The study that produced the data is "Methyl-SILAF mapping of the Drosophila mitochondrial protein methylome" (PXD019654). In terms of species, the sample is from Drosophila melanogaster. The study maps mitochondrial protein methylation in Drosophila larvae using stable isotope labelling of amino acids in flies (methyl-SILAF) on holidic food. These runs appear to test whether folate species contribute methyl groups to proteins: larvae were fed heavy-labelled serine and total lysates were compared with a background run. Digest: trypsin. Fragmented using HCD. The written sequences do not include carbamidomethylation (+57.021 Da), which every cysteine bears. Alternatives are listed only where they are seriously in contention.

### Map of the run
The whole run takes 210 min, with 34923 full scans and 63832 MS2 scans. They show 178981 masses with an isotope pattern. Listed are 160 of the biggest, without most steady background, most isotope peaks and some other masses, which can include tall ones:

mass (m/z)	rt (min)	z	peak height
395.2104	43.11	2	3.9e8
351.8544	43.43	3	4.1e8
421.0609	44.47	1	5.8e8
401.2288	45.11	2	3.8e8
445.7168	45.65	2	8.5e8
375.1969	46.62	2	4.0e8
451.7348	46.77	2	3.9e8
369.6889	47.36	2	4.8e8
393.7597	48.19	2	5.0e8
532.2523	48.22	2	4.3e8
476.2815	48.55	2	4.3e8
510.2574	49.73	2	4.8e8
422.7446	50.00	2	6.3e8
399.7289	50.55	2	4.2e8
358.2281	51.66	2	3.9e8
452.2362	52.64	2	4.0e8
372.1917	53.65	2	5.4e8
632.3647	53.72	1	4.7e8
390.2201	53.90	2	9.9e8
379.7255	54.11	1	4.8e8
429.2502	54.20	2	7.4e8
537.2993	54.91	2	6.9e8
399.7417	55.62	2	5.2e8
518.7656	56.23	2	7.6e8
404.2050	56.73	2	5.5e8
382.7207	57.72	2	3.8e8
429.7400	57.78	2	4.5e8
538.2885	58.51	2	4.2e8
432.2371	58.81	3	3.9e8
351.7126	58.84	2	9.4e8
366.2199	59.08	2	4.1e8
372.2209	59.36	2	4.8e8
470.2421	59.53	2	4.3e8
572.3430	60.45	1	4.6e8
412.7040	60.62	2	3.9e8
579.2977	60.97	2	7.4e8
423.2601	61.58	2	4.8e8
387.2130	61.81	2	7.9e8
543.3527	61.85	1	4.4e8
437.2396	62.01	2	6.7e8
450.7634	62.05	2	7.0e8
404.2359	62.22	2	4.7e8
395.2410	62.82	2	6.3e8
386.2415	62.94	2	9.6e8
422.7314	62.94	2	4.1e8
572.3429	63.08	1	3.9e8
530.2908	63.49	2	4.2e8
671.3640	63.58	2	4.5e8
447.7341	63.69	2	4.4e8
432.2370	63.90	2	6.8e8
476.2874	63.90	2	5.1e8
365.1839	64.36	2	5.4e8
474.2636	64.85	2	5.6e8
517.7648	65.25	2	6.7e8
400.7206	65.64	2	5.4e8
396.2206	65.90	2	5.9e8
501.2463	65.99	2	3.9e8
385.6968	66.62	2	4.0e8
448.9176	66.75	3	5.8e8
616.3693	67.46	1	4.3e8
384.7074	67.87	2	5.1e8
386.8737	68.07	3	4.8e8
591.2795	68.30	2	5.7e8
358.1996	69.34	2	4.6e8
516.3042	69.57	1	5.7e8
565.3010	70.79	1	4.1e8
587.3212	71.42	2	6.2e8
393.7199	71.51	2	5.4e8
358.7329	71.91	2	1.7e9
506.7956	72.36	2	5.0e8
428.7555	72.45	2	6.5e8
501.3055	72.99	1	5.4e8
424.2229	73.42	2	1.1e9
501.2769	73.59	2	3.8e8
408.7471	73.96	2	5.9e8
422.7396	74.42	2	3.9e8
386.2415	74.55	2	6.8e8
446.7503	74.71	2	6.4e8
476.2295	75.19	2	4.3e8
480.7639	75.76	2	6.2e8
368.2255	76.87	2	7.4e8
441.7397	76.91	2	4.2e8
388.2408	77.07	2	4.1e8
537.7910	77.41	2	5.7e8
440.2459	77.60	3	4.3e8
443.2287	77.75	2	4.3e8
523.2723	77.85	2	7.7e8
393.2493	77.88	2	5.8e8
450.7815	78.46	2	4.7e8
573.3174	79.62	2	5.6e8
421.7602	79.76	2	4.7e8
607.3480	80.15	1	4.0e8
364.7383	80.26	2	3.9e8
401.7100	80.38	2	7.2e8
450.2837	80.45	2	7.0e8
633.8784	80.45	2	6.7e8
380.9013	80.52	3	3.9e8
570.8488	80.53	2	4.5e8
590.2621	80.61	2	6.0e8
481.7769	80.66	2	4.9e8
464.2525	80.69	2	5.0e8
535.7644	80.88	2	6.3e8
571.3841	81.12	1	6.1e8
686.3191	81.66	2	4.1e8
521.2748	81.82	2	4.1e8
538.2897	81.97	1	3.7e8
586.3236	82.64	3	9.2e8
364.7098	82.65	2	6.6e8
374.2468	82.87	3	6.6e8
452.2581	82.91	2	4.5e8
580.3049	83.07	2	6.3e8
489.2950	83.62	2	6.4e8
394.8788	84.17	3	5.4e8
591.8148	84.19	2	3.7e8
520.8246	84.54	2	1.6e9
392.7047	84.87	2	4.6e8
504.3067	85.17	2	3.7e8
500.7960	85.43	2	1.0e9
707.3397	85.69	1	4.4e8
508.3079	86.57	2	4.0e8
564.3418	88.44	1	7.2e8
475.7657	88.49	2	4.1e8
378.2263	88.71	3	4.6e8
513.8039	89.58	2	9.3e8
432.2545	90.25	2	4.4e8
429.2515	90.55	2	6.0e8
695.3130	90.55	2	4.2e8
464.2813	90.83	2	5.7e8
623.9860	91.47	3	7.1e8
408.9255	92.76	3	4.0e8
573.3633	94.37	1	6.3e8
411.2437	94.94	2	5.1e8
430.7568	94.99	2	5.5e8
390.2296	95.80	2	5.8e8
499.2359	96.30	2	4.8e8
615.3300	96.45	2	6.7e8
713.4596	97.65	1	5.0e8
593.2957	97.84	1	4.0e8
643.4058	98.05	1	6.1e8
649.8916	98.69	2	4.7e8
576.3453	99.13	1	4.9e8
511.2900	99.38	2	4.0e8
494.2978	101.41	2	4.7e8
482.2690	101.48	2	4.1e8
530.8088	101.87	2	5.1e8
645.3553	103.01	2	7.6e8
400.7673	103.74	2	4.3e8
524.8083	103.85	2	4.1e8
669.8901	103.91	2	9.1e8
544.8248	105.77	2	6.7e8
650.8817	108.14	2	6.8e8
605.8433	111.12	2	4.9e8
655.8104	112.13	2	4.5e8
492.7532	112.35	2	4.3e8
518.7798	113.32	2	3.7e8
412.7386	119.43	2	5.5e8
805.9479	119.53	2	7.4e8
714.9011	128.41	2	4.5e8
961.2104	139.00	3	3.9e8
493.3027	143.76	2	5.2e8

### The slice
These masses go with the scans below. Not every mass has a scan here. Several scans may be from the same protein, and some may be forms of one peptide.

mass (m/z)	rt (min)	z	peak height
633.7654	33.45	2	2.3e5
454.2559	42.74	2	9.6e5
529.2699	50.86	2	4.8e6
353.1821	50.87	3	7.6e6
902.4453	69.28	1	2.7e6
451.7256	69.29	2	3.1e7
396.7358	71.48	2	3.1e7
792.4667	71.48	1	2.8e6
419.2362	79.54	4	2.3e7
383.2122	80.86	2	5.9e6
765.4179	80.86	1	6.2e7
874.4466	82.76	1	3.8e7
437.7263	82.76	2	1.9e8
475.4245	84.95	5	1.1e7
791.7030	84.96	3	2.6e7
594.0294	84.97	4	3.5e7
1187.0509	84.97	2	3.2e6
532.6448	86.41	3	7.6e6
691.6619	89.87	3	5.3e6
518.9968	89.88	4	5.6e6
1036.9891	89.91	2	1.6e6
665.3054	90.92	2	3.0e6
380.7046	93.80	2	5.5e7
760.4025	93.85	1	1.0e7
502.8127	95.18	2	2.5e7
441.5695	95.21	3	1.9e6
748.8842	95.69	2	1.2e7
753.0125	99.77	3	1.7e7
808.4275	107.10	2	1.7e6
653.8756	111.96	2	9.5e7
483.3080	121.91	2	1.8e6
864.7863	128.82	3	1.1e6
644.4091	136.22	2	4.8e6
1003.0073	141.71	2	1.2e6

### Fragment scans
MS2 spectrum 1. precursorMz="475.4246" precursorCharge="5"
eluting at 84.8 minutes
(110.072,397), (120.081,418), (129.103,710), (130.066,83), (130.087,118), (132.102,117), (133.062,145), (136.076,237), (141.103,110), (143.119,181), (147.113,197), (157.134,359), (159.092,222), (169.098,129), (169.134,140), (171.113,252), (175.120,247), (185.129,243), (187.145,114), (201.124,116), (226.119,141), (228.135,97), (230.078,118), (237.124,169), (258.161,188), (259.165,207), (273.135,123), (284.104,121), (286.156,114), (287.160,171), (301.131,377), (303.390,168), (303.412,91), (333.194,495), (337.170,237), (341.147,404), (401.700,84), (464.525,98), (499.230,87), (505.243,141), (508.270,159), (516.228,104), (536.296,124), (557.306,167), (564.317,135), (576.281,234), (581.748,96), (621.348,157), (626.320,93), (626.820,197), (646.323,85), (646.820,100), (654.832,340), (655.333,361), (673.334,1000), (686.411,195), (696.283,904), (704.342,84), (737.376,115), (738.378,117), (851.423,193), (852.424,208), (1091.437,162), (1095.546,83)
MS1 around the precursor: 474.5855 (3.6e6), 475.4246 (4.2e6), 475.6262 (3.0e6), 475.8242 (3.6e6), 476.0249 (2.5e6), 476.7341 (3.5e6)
Peptide call: YHGGHGPHSTMNDLPVPAGDWK
Match probability: 0.90
Explained peaks:
673.33  y_6
696.28  b_13 2+
129.10  y_1-H2O
333.19  y_2
341.15  internal PAGD
110.07  Imm-H
301.13  b_2
337.17  y_6 2+
136.08  Imm-Y
576.28  y_5
159.09  Imm-W
852.42  y_8-NH3
147.11  y_1
226.12  internal PAG
505.24  y_4
273.14  a_2
130.09  y_1-NH3
516.23  b_10 2+
464.53  b_13 3+
581.75  b_11 2+

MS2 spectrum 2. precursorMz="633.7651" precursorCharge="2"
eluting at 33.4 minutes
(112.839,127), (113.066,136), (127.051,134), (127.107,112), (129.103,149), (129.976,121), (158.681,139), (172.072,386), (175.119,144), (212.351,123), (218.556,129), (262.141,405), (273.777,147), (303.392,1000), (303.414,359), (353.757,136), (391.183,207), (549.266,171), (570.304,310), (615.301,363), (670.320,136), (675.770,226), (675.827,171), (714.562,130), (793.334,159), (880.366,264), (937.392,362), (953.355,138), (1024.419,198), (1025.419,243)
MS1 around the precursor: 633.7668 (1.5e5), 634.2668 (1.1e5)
Peptide call: GNASGSDESSAER
Match probability: 0.99
Explained peaks:
172.07  b_2
937.39  y_9
880.37  y_8
1025.42  y_10 isotope
1024.42  y_10
549.27  y_5
793.33  y_7
175.12  y_1

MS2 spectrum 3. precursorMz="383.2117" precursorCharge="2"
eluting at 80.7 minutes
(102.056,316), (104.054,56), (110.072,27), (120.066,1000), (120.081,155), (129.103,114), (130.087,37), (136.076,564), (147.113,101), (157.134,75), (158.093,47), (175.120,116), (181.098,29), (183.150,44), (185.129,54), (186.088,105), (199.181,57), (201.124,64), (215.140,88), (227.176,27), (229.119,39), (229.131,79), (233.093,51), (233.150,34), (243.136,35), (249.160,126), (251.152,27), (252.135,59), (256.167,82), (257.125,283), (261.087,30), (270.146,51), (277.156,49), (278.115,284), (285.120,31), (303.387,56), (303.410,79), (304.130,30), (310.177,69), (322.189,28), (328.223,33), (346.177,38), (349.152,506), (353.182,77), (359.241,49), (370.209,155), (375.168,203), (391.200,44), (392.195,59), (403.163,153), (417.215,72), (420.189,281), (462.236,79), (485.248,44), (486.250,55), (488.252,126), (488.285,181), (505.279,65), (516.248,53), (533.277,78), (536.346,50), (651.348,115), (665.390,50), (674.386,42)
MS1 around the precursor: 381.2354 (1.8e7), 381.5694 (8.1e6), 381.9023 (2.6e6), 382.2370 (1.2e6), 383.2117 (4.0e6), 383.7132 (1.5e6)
Peptide call: YNAALIT
Match probability: 0.95
Explained peaks:
120.07  y_1
136.08  Imm-Y
349.15  b_3
102.06  y_1-H2O
278.12  b_2
257.13  internal NAA
420.19  b_4
370.21  internal NAAL
403.16  b_4-NH3
186.09  internal NA
215.14  y_2-H2O
256.17  internal AAL
533.28  b_5
157.13  internal AL-CO
505.28  a_5
392.20  a_4
199.18  internal LI-CO
185.13  internal AL
516.25  b_5-NH3
158.09  internal NA-CO
233.15  y_2
328.22  y_3-H2O
261.09  b_2-NH3
227.18  internal LI

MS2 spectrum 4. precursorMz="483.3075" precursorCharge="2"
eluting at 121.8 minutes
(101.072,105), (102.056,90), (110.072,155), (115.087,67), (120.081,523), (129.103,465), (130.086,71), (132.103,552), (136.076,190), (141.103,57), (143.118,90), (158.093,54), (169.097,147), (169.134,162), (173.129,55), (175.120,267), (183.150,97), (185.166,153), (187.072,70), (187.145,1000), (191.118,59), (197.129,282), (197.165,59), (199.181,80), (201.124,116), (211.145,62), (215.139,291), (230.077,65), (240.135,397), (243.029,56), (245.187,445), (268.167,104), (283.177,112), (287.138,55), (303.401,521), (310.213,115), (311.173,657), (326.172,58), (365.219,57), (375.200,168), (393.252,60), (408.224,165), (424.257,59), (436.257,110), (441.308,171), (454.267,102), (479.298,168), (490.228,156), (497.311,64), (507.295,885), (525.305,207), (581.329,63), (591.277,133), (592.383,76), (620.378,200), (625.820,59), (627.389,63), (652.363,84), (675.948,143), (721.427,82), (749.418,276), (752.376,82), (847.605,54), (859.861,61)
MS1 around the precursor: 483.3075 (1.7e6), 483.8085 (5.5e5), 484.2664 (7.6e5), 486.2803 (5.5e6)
Peptide call: TLPAAAPVLL
Match probability: 0.99
Explained peaks:
187.15  a_2
507.30  b_6-H2O
311.17  internal PAAA
132.10  y_1
245.19  y_2
240.14  internal PAA
215.14  b_2
197.13  b_2-H2O
525.31  b_6
441.31  y_4
408.22  internal PAAAP
310.21  internal PVL
436.26  b_5-H2O
268.17  internal APV
454.27  b_5
721.43  b_8
497.31  a_6
365.22  b_4-H2O

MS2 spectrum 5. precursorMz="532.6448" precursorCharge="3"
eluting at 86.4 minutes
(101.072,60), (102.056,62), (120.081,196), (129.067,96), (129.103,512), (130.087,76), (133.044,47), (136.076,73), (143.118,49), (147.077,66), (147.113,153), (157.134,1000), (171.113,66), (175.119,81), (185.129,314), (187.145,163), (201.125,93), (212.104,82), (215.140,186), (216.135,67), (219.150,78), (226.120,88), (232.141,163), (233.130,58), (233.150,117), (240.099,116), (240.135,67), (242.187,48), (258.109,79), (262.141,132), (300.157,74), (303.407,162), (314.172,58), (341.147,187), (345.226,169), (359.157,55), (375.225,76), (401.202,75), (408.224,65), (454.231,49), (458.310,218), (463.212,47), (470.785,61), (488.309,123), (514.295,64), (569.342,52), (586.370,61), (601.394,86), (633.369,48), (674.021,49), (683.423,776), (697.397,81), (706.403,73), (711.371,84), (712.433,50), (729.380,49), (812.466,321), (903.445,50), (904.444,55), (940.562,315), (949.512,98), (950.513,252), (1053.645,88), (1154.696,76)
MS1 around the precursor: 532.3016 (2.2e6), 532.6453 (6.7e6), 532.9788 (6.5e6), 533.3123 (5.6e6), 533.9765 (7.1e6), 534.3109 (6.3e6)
Peptide call: AIEQTIKEPQLIGR
Match probability: 0.99
Explained peaks:
157.13  a_2
683.42  y_6
812.47  y_7
940.56  y_8
185.13  b_2
458.31  y_4
341.15  internal EQT-H2O
215.14  internal TI
345.23  y_3
232.14  y_2
187.15  internal TI-CO
240.10  internal EQ-H2O
1053.65  y_9
226.12  internal PQ
175.12  y_1
697.40  y_12-H2O 2+
258.11  internal EQ
1154.70  y_10
706.40  y_12 2+
171.11  internal IG
102.06  Imm-E
470.79  y_8 2+
586.37  y_5
101.07  Imm-Q
314.17  b_3
359.16  internal EQT
569.34  y_5-NH3
143.12  internal IG-CO
242.19  internal IK
633.37  y_11-NH3 2+

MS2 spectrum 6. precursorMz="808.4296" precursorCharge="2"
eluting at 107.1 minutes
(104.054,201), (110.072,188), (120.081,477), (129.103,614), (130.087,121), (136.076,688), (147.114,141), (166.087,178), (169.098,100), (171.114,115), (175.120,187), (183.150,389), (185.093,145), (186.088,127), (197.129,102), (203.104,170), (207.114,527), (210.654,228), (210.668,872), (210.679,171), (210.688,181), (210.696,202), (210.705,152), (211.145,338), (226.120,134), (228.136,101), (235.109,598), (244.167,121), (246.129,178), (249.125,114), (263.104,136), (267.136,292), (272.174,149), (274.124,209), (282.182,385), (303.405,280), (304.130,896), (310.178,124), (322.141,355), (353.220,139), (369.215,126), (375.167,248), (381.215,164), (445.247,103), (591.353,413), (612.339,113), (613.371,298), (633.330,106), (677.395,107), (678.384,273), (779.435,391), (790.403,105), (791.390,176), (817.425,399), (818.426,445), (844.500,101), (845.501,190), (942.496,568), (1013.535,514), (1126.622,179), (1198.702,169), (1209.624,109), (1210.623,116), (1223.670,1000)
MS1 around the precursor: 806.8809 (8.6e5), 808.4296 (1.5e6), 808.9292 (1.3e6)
Peptide call: AYSAPLAYTSPLAYK
Match probability: 0.99
Explained peaks:
1223.67  y_11
304.13  b_3-H2O
136.08  Imm-Y
129.10  y_1-H2O
235.11  b_2
942.50  y_8
207.11  a_2
1013.54  y_9
591.35  y_5
779.44  y_7
183.15  internal PL-CO
282.18  internal APL
322.14  b_3
211.15  internal PL
678.38  y_6
375.17  b_4-H2O
1126.62  y_10
381.22  y_3
185.09  internal SP
147.11  y_1
353.22  internal APLA
369.22  internal SAPL
310.18  y_2
130.09  y_1-NH3
612.34  y_11 2+
633.33  internal PLAYTS
445.25  internal PLAY
169.10  internal AP

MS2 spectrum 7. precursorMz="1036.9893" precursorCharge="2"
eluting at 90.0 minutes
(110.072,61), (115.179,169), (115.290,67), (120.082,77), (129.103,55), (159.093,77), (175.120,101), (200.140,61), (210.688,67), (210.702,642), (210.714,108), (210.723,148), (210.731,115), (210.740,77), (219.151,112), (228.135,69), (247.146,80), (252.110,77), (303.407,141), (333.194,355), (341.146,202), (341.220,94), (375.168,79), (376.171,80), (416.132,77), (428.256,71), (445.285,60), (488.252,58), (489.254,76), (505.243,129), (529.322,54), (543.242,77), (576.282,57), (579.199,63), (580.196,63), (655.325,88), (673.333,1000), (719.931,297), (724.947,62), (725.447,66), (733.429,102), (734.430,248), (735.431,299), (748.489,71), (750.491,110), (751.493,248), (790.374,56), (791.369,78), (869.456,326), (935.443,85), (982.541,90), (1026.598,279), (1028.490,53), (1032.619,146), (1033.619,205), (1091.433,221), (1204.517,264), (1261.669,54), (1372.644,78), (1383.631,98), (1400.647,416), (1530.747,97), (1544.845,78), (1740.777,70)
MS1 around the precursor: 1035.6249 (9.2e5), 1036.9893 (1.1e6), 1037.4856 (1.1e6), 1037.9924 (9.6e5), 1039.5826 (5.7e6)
Relative to scan 1, the neutral mass is about 300.12 Da lighter. The peaks in common include scan 1's y_2, y_4, y_5 and y_6.
Peptide call: GGHGPHSTMNDLPVPAGDWK
Match probability: 0.90
Explained peaks:
673.33  y_6
1400.65  b_14
333.19  y_2
869.46  y_8
1204.52  b_12
1091.43  b_11
341.15  internal PAGD
505.24  y_4
1383.63  b_14-NH3
1530.75  y_14
982.54  y_9
655.33  y_6-H2O
1372.64  a_14
159.09  Imm-W
252.11  b_3
543.24  b_6
1740.78  b_18
110.07  Imm-H
576.28  y_5
129.10  y_1-H2O

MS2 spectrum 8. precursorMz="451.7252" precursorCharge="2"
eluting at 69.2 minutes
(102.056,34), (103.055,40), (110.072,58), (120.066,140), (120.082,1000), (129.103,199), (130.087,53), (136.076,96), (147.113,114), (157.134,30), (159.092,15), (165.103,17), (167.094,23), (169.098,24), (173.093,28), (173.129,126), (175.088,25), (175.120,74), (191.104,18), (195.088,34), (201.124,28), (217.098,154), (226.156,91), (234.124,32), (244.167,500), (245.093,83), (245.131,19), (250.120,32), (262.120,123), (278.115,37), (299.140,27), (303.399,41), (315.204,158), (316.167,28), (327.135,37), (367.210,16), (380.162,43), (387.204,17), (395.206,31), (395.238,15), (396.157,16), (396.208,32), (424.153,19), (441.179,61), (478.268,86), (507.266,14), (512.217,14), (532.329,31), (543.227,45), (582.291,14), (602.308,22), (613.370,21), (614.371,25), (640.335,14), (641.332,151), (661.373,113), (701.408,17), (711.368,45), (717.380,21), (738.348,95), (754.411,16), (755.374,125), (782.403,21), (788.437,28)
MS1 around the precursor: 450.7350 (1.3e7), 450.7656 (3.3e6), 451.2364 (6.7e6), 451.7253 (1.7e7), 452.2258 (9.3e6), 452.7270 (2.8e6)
Peptide call: FNYYAPK
Match probability: 0.99
Explained peaks:
120.08  Imm-F
244.17  y_2
129.10  y_1-H2O
315.20  y_3
641.33  y_5
755.37  y_6
262.12  b_2
147.11  y_1
136.08  Imm-Y
738.35  y_6-NH3
226.16  y_2-H2O
478.27  y_4
245.09  b_2-NH3
441.18  internal NYY
130.09  y_1-NH3
278.12  internal NY
327.14  internal YY
234.12  a_2
250.12  internal NY-CO
299.14  internal YY-CO
169.10  internal AP
512.22  internal NYYA

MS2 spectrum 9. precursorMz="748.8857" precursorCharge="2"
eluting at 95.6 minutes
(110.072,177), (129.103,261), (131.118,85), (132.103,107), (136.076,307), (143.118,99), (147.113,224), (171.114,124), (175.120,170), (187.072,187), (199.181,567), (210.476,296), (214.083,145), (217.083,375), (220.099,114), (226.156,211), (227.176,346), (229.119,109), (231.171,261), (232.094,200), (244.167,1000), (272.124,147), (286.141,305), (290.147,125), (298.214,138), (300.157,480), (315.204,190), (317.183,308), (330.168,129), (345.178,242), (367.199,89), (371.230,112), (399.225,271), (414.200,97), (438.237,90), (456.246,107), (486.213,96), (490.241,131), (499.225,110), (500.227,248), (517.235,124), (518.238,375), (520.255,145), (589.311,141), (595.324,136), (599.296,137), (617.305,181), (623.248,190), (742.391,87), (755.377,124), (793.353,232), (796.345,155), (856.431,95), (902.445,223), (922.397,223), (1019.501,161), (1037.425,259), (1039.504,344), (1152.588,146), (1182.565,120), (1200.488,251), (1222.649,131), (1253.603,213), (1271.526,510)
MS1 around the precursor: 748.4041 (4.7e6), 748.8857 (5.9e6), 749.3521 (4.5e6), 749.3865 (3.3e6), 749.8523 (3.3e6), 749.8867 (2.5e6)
Against scan 8, the neutral mass is about 594.32 Da heavier. The peaks in common include scan 8's y_1, y_2, y_3 and y_6. Shifted by that mass: scan 8's b_2 to 856.43 (b_8 here).
Peptide call: SSGIIHFNYYAPK
Match probability: 0.99
Explained peaks:
244.17  y_2
1039.50  y_8
317.18  a_4
136.08  Imm-Y
129.10  y_1-H2O
345.18  b_4
147.11  y_1
902.45  y_7
1253.60  b_11
226.16  y_2-H2O
232.09  b_3
315.20  y_3
110.07  Imm-H
1019.50  b_9
1152.59  y_9
520.26  y_8 2+
214.08  b_3-H2O
595.32  b_6
755.38  y_6
1182.57  b_10
371.23  internal SGII
856.43  b_8
742.39  b_7

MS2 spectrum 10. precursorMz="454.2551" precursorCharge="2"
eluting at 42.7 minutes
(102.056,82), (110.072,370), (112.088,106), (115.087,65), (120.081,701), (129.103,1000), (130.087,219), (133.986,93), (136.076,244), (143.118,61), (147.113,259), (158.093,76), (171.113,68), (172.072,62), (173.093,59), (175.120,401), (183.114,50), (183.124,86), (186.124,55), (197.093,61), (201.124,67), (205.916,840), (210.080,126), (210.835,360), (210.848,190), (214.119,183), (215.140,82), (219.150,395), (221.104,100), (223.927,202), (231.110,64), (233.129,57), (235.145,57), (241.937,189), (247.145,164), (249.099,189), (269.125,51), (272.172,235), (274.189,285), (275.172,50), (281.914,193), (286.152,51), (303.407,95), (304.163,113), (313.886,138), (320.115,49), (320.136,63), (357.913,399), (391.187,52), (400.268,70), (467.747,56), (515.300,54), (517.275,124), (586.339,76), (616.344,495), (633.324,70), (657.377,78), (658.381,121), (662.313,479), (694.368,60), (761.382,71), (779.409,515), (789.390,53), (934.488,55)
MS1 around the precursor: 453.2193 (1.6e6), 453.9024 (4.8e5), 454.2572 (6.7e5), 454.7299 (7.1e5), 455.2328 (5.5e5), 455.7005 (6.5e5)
Peptide call: KYVNEVR
Match probability: 0.98
Explained peaks:
779.41  y_6
616.34  y_5
175.12  y_1
274.19  y_2
136.08  Imm-Y
517.28  y_4
112.09  Imm-R-NH3
102.06  Imm-E
158.09  y_1-NH3

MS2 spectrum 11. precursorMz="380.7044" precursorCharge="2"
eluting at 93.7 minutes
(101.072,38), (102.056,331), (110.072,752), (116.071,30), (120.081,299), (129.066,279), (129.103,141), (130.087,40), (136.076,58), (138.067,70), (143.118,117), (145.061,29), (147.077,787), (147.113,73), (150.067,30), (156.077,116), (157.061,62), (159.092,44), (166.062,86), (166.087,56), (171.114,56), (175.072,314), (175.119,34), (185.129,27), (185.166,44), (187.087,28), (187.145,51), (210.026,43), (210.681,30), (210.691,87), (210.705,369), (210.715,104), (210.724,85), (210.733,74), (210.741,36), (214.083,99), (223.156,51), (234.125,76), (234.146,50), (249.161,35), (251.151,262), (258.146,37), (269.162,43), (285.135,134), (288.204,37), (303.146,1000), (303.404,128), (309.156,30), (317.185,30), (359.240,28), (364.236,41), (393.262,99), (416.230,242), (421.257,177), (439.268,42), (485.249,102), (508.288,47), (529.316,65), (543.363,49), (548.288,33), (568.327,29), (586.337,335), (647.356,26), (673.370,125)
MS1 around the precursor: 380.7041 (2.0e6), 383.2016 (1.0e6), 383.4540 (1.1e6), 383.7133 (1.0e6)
Relative to scan 9, this peptide measures about 736.36 Da lighter. Shifted by that mass: that scan's y_7 to 166.09 (y_1 here), y_8 to 303.15 (y_2 here), y_9 to 416.23 (y_3 here).
Peptide call: SSGIIHF
Match probability: 0.99
Explained peaks:
303.15  y_2
147.08  a_2
110.07  Imm-H
586.34  y_5
175.07  b_2
120.08  Imm-F
251.15  internal IH
416.23  y_3
421.26  internal GIIH
285.14  y_2-H2O
673.37  y_6
143.12  internal GI-CO
214.08  b_3-H2O
529.32  y_4
157.06  b_2-H2O
166.09  y_1
171.11  internal GI
223.16  internal IH-CO
364.24  internal IIH
258.15  internal SGI
145.06  internal SG

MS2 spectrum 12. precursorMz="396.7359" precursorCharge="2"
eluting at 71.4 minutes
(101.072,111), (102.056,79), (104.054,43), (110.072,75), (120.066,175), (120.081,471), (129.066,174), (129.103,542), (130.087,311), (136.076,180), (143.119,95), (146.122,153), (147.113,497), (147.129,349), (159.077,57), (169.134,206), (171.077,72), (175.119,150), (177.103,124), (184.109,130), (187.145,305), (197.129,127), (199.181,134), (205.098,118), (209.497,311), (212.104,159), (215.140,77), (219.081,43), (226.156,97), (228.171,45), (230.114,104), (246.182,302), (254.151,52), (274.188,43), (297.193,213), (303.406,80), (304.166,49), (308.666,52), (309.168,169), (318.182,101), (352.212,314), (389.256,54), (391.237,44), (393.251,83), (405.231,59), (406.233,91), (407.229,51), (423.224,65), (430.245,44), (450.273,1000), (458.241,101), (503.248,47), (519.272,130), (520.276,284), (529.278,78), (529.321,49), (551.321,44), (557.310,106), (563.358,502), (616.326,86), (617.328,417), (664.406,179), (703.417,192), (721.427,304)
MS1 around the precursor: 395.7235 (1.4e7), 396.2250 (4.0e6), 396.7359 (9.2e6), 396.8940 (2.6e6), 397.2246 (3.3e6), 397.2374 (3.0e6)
Peptide call: AGTIGFVK
Match probability: 0.99
Explained peaks:
450.27  y_4
129.10  y_1-H2O
563.36  y_5
147.11  y_1
120.08  Imm-F
352.21  y_7-H2O 2+
130.09  y_1-NH3
187.15  internal TI-CO
721.43  y_7
246.18  y_2
703.42  y_7-H2O
664.41  y_6
129.07  b_2
212.10  b_3-H2O
197.13  internal TI-H2O
177.10  internal GF-CO
205.10  internal GF
101.07  a_2
230.11  b_3
318.18  internal IGF
393.25  y_3
529.28  b_6-H2O
215.14  internal TI
159.08  internal GT
304.17  internal GFV
228.17  y_2-H2O

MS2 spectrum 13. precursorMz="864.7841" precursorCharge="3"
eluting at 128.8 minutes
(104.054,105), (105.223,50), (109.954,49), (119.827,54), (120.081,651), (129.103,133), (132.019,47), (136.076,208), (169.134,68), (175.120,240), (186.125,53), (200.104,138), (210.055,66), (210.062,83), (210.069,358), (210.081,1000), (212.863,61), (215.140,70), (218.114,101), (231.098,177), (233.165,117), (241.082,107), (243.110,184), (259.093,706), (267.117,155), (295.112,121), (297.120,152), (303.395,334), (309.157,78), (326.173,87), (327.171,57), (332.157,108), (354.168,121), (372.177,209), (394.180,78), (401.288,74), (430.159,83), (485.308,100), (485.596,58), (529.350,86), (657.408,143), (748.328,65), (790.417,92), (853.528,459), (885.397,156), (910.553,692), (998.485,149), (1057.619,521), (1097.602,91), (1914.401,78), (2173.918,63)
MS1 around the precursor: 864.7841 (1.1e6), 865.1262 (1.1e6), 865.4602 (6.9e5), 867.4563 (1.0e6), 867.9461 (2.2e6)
Peptide call: no confident match

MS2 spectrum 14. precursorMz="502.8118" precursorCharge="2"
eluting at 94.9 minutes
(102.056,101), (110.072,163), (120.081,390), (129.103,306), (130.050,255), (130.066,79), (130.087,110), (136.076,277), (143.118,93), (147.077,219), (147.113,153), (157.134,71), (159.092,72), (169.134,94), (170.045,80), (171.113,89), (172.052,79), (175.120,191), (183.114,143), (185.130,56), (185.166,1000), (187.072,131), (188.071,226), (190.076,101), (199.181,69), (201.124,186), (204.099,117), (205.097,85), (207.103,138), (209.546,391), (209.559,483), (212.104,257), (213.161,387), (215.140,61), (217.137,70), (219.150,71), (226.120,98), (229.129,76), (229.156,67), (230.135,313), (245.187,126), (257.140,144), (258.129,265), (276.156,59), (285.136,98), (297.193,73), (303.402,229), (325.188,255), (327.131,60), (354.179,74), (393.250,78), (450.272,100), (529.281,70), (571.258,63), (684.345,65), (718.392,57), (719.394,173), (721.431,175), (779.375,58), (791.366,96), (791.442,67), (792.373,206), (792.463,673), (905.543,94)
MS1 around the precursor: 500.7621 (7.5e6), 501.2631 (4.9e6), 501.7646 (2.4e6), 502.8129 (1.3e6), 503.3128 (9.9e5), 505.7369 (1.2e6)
Relative to scan 12, this peptide measures about 212.15 Da heavier. Shared peaks include that scan's y_1, y_3, y_4 and y_7.
Peptide call: VLAGTIGFVK
Match probability: 0.99
Explained peaks:
185.17  a_2
792.46  y_8
120.08  Imm-F
213.16  b_2
129.10  y_1-H2O
721.43  y_7
147.11  y_1
130.09  y_1-NH3
450.27  y_4
905.54  y_9
393.25  y_3
229.16  y_2-NH3

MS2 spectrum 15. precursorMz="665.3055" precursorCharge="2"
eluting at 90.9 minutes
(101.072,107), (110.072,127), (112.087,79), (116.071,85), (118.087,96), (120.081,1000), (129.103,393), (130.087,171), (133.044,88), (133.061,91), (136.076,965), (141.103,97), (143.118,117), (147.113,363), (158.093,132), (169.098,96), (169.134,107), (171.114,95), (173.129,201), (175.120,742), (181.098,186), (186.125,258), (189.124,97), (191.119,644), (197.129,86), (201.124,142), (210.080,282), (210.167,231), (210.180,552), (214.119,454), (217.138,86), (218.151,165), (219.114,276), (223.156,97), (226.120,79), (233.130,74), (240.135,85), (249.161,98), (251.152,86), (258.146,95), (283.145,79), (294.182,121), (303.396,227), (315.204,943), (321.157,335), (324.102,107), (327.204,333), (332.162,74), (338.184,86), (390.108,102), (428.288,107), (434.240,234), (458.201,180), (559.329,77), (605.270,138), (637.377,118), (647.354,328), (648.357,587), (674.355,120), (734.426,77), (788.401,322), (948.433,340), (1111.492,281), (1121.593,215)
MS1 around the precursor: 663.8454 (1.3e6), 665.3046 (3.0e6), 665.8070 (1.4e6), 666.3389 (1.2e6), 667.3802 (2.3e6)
Peptide call: AFYCNDMLPAK
Match probability: 0.99
Explained peaks:
120.08  Imm-F
136.08  Imm-Y
315.20  y_3
191.12  a_2
129.10  y_1-H2O
147.11  y_1
948.43  y_8
788.40  y_7
1111.49  y_9
219.11  b_2
130.09  y_1-NH3
218.15  y_2
201.12  y_2-NH3
674.36  y_6
428.29  y_4
324.10  internal YC
390.11  internal CND
141.10  internal PA-CO
169.10  internal PA
133.04  Imm-C(cam)
559.33  y_5

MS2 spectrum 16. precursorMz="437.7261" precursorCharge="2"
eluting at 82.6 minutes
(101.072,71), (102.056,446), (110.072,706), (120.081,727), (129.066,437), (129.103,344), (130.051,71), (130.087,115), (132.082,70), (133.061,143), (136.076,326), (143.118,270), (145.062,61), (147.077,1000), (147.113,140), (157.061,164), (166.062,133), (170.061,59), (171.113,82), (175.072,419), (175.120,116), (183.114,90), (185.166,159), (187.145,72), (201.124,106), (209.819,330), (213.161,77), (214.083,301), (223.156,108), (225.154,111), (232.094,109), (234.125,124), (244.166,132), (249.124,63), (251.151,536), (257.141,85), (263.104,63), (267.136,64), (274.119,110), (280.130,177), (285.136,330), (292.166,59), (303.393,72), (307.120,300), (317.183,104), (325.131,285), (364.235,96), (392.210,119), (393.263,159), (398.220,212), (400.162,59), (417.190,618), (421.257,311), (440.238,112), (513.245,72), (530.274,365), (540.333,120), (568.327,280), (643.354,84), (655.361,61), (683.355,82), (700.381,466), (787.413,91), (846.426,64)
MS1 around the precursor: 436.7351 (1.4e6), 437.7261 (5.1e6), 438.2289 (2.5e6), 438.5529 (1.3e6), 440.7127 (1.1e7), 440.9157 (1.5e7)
Against scan 11, the neutral mass is about 114.04 Da heavier. Recurring here: scan 11's b_2. Shifted by that mass: that scan's y_1 to 280.13 (y_2 here), y_2 to 417.19 (y_3 here), y_3 to 530.27 (y_4 here), y_4 to 643.35 (y_5 here), y_5 to 700.38 (y_6 here).
Peptide call: SSGIIHFN
Match probability: 0.99
Explained peaks:
147.08  a_2
120.08  Imm-F
110.07  Imm-H
417.19  y_3
251.15  internal IH
700.38  y_6
175.07  b_2
530.27  y_4
285.14  internal HF
421.26  internal GIIH
214.08  b_3-H2O
143.12  internal GI-CO
398.22  internal IHF
280.13  y_2
157.06  b_2-H2O
133.06  y_1
232.09  b_3
223.16  internal IH-CO
364.24  internal IIH
787.41  y_7
257.14  internal HF-CO
643.35  y_5
683.36  y_6-NH3
171.11  internal GI
513.25  y_4-NH3
263.10  y_2-NH3
145.06  internal SG
400.16  y_3-NH3

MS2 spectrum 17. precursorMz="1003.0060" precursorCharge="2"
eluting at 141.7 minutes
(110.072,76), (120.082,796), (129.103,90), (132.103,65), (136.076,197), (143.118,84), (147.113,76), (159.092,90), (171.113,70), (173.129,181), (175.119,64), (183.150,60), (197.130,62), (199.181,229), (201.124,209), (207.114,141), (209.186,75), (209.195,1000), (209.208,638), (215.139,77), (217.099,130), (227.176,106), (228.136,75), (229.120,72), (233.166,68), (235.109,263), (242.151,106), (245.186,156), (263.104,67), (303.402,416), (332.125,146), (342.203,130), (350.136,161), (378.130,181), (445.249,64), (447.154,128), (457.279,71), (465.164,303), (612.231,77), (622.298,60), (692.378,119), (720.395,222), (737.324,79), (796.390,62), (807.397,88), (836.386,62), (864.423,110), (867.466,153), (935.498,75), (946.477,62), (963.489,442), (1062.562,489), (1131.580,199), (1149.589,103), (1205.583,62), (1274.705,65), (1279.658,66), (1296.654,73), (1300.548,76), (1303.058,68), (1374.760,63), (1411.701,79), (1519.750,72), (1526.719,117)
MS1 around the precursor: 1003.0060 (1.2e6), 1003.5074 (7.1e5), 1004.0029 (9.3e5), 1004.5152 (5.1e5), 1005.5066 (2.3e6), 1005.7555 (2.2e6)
Peptide call: ILDVNHDGVVSFDDFSLL
Match probability: 0.99
Explained peaks:
120.08  Imm-F
1062.56  b_10
963.49  b_9
465.16  internal SFDD
199.18  a_2
1131.58  b_11-H2O
378.13  internal FDD
350.14  internal SFD
245.19  y_2
332.13  internal SFD-H2O
342.20  b_3
692.38  b_6
1526.72  b_14
864.42  b_8
227.18  b_2
1149.59  b_11
807.40  b_7
1411.70  b_13
110.07  Imm-H
935.50  a_9
1296.65  b_12
132.10  y_1
946.48  b_9-NH3

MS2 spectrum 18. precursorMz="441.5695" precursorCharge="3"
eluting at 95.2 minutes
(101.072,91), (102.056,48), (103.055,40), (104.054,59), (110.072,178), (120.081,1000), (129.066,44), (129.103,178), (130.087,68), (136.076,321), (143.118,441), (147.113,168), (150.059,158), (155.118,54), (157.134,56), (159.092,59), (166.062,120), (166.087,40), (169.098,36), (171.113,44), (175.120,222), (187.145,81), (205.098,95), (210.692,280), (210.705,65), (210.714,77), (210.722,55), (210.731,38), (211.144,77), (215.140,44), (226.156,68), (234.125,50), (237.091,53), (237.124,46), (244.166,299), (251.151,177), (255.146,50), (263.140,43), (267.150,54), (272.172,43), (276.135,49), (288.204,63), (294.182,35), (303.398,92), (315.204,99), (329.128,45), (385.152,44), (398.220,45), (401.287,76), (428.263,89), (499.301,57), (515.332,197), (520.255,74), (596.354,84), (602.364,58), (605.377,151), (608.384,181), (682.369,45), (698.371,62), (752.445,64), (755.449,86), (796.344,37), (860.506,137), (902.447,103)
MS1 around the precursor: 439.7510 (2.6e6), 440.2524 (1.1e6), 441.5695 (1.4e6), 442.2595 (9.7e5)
Against scan 9, the neutral mass is about 174.07 Da lighter. The peaks in common include scan 9's y_1, y_2, y_3, y_7 and y_8 2+. Shifted by that mass: that scan's b_4 to 171.11 (b_2 here), b_8 to 682.37 (b_6 here).
Peptide call: GIIHFNYYAPK
Match probability: 0.99
Explained peaks:
120.08  Imm-F
143.12  a_2
136.08  Imm-Y
244.17  y_2
110.07  Imm-H
129.10  y_1-H2O
251.15  internal IH
147.11  y_1
902.45  y_7
315.20  y_3
520.26  y_8 2+
130.09  y_1-NH3
226.16  y_2-H2O
398.22  internal IHF
682.37  b_6
171.11  b_2
169.10  internal AP

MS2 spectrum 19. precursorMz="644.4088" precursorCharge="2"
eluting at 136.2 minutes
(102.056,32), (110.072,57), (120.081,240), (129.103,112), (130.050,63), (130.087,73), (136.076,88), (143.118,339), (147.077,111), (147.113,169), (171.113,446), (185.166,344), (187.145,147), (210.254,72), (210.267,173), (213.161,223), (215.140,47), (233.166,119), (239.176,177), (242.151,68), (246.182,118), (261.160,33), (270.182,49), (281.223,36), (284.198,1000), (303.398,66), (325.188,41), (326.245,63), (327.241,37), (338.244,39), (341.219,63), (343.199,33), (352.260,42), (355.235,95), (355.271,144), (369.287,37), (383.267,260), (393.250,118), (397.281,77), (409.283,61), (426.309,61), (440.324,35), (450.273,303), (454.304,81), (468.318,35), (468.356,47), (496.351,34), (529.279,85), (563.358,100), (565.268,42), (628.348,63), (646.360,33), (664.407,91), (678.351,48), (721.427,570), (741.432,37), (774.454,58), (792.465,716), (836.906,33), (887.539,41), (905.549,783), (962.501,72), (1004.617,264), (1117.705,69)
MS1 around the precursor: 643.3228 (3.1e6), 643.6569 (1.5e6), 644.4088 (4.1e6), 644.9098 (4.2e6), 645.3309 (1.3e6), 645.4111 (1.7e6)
Compared with scan 14, the neutral mass is about 283.19 Da heavier. Recurring here: scan 14's y_1, y_3, y_4, y_7, y_8 and y_9. Moved by the same mass: that scan's b_2 to 496.35 (b_5 here).
Peptide call: GILVLAGTIGFVK
Match probability: 0.99
Explained peaks:
284.20  b_3
905.55  y_9
792.47  y_8
721.43  y_7
171.11  b_2
185.17  internal LV-CO
143.12  a_2
450.27  y_4
1004.62  y_10
383.27  b_4
120.08  Imm-F
213.16  internal LV
147.11  y_1
187.15  internal TI-CO
355.27  a_4
393.25  y_3
246.18  y_2
129.10  y_1-H2O
563.36  y_5
664.41  y_6
397.28  internal LVLA
130.09  y_1-NH3
1117.71  y_11
242.15  internal LAG
326.25  internal ILV
341.22  internal VLAG
774.45  y_8-H2O
468.36  a_5
215.14  internal TI
887.54  y_9-H2O
496.35  b_5
343.20  internal LAGT

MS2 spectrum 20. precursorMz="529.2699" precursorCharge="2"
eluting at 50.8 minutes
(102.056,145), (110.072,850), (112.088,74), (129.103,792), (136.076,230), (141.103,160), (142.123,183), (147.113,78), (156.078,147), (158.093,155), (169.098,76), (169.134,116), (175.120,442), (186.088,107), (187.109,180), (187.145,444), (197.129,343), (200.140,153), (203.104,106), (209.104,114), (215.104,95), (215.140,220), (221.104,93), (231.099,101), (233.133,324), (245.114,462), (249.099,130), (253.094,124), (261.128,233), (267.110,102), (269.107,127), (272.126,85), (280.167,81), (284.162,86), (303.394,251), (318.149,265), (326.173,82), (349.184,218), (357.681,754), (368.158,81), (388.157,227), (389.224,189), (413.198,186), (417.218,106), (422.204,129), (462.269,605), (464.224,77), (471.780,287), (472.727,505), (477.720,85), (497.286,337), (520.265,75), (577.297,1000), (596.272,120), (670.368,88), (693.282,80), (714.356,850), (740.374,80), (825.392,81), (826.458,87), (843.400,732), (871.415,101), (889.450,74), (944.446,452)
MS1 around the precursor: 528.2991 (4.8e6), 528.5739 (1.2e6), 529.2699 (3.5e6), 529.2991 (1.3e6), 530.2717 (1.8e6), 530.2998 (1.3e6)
Peptide call: ITEHDLSSR
Match probability: 0.99
Explained peaks:
577.30  y_5
110.07  Imm-H
714.36  y_6
357.68  y_6 2+
843.40  y_7
462.27  y_4
472.73  y_8 2+
944.45  y_8
187.15  a_2
175.12  y_1
197.13  b_2-H2O
215.14  b_2
349.18  y_3
413.20  y_7-H2O 2+
158.09  y_1-NH3
102.06  Imm-E
249.10  internal EH-H2O
422.20  y_7 2+
253.09  internal HD
596.27  b_5
203.10  internal TE-CO
267.11  internal EH
231.10  internal TE
326.17  b_3-H2O
825.39  y_7-H2O
368.16  internal TEH
520.27  precursor-H2O 2+
112.09  Imm-R-NH3

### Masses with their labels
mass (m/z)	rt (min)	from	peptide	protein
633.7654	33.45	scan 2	GNASGSDESSAER	mIF3
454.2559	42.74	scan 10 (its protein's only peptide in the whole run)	KYVNEVR	Vha100-5 (rests on one peptide)
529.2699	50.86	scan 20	ITEHDLSSR	mIF3
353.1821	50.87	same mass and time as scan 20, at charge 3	ITEHDLSSR	mIF3
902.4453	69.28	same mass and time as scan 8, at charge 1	FNYYAPK	COX7B
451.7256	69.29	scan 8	FNYYAPK	COX7B
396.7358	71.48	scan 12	AGTIGFVK	COX7B
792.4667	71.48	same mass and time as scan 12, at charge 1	AGTIGFVK	COX7B
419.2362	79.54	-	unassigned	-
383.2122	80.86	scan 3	YNAALIT	COX7B
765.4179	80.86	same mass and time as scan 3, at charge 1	YNAALIT	COX7B
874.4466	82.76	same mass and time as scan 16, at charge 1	SSGIIHFN	COX7B
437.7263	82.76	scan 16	SSGIIHFN	COX7B
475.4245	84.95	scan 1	YHGGHGPHSTMNDLPVPAGDWK	COX7B
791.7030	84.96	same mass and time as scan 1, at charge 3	YHGGHGPHSTMNDLPVPAGDWK	COX7B
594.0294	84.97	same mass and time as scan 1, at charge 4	YHGGHGPHSTMNDLPVPAGDWK	COX7B
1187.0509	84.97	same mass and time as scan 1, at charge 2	YHGGHGPHSTMNDLPVPAGDWK	COX7B
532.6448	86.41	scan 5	AIEQTIKEPQLIGR	mIF3
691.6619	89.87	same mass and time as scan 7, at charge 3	GGHGPHSTMNDLPVPAGDWK	COX7B
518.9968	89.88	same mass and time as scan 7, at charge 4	GGHGPHSTMNDLPVPAGDWK	COX7B
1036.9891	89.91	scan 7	GGHGPHSTMNDLPVPAGDWK	COX7B
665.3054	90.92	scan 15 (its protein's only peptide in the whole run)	AFYCNDMLPAK	TA01985p (D2NUI1) (rests on one peptide)
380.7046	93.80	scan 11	SSGIIHF	COX7B
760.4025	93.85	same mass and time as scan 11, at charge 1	SSGIIHF	COX7B
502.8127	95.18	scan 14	VLAGTIGFVK	COX7B
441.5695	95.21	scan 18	GIIHFNYYAPK	COX7B
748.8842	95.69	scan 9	SSGIIHFNYYAPK	COX7B
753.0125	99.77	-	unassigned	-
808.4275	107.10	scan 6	AYSAPLAYTSPLAYK	IP20569p (B3DMW1)
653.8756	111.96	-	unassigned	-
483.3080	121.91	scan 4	TLPAAAPVLL	IP20569p (B3DMW1)
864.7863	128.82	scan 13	unassigned	-
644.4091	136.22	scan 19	GILVLAGTIGFVK	COX7B
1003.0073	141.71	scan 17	ILDVNHDGVVSFDDFSLL	CBP

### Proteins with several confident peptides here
- Scans 1, 3, 7, 8, 9, 11, 12, 14, 16, 18 and 19: 11 peptides of RH19679p (COX7B, Q9VVG5). These scans cover residues 24-45 and 55-87 of its 90 residues.
- Scans 2, 5 and 20: 3 peptides of Mitochondrial translation initiation factor 3, isoform C (mIF3, A0A384ZD34). These scans cover residues 140-148, 168-180 and 184-197 of its 341 residues.
- Scans 4 and 6: 2 peptides of IP20569p (CG14096-RA, B3DMW1). These scans cover residues 103-127 of its 127 residues.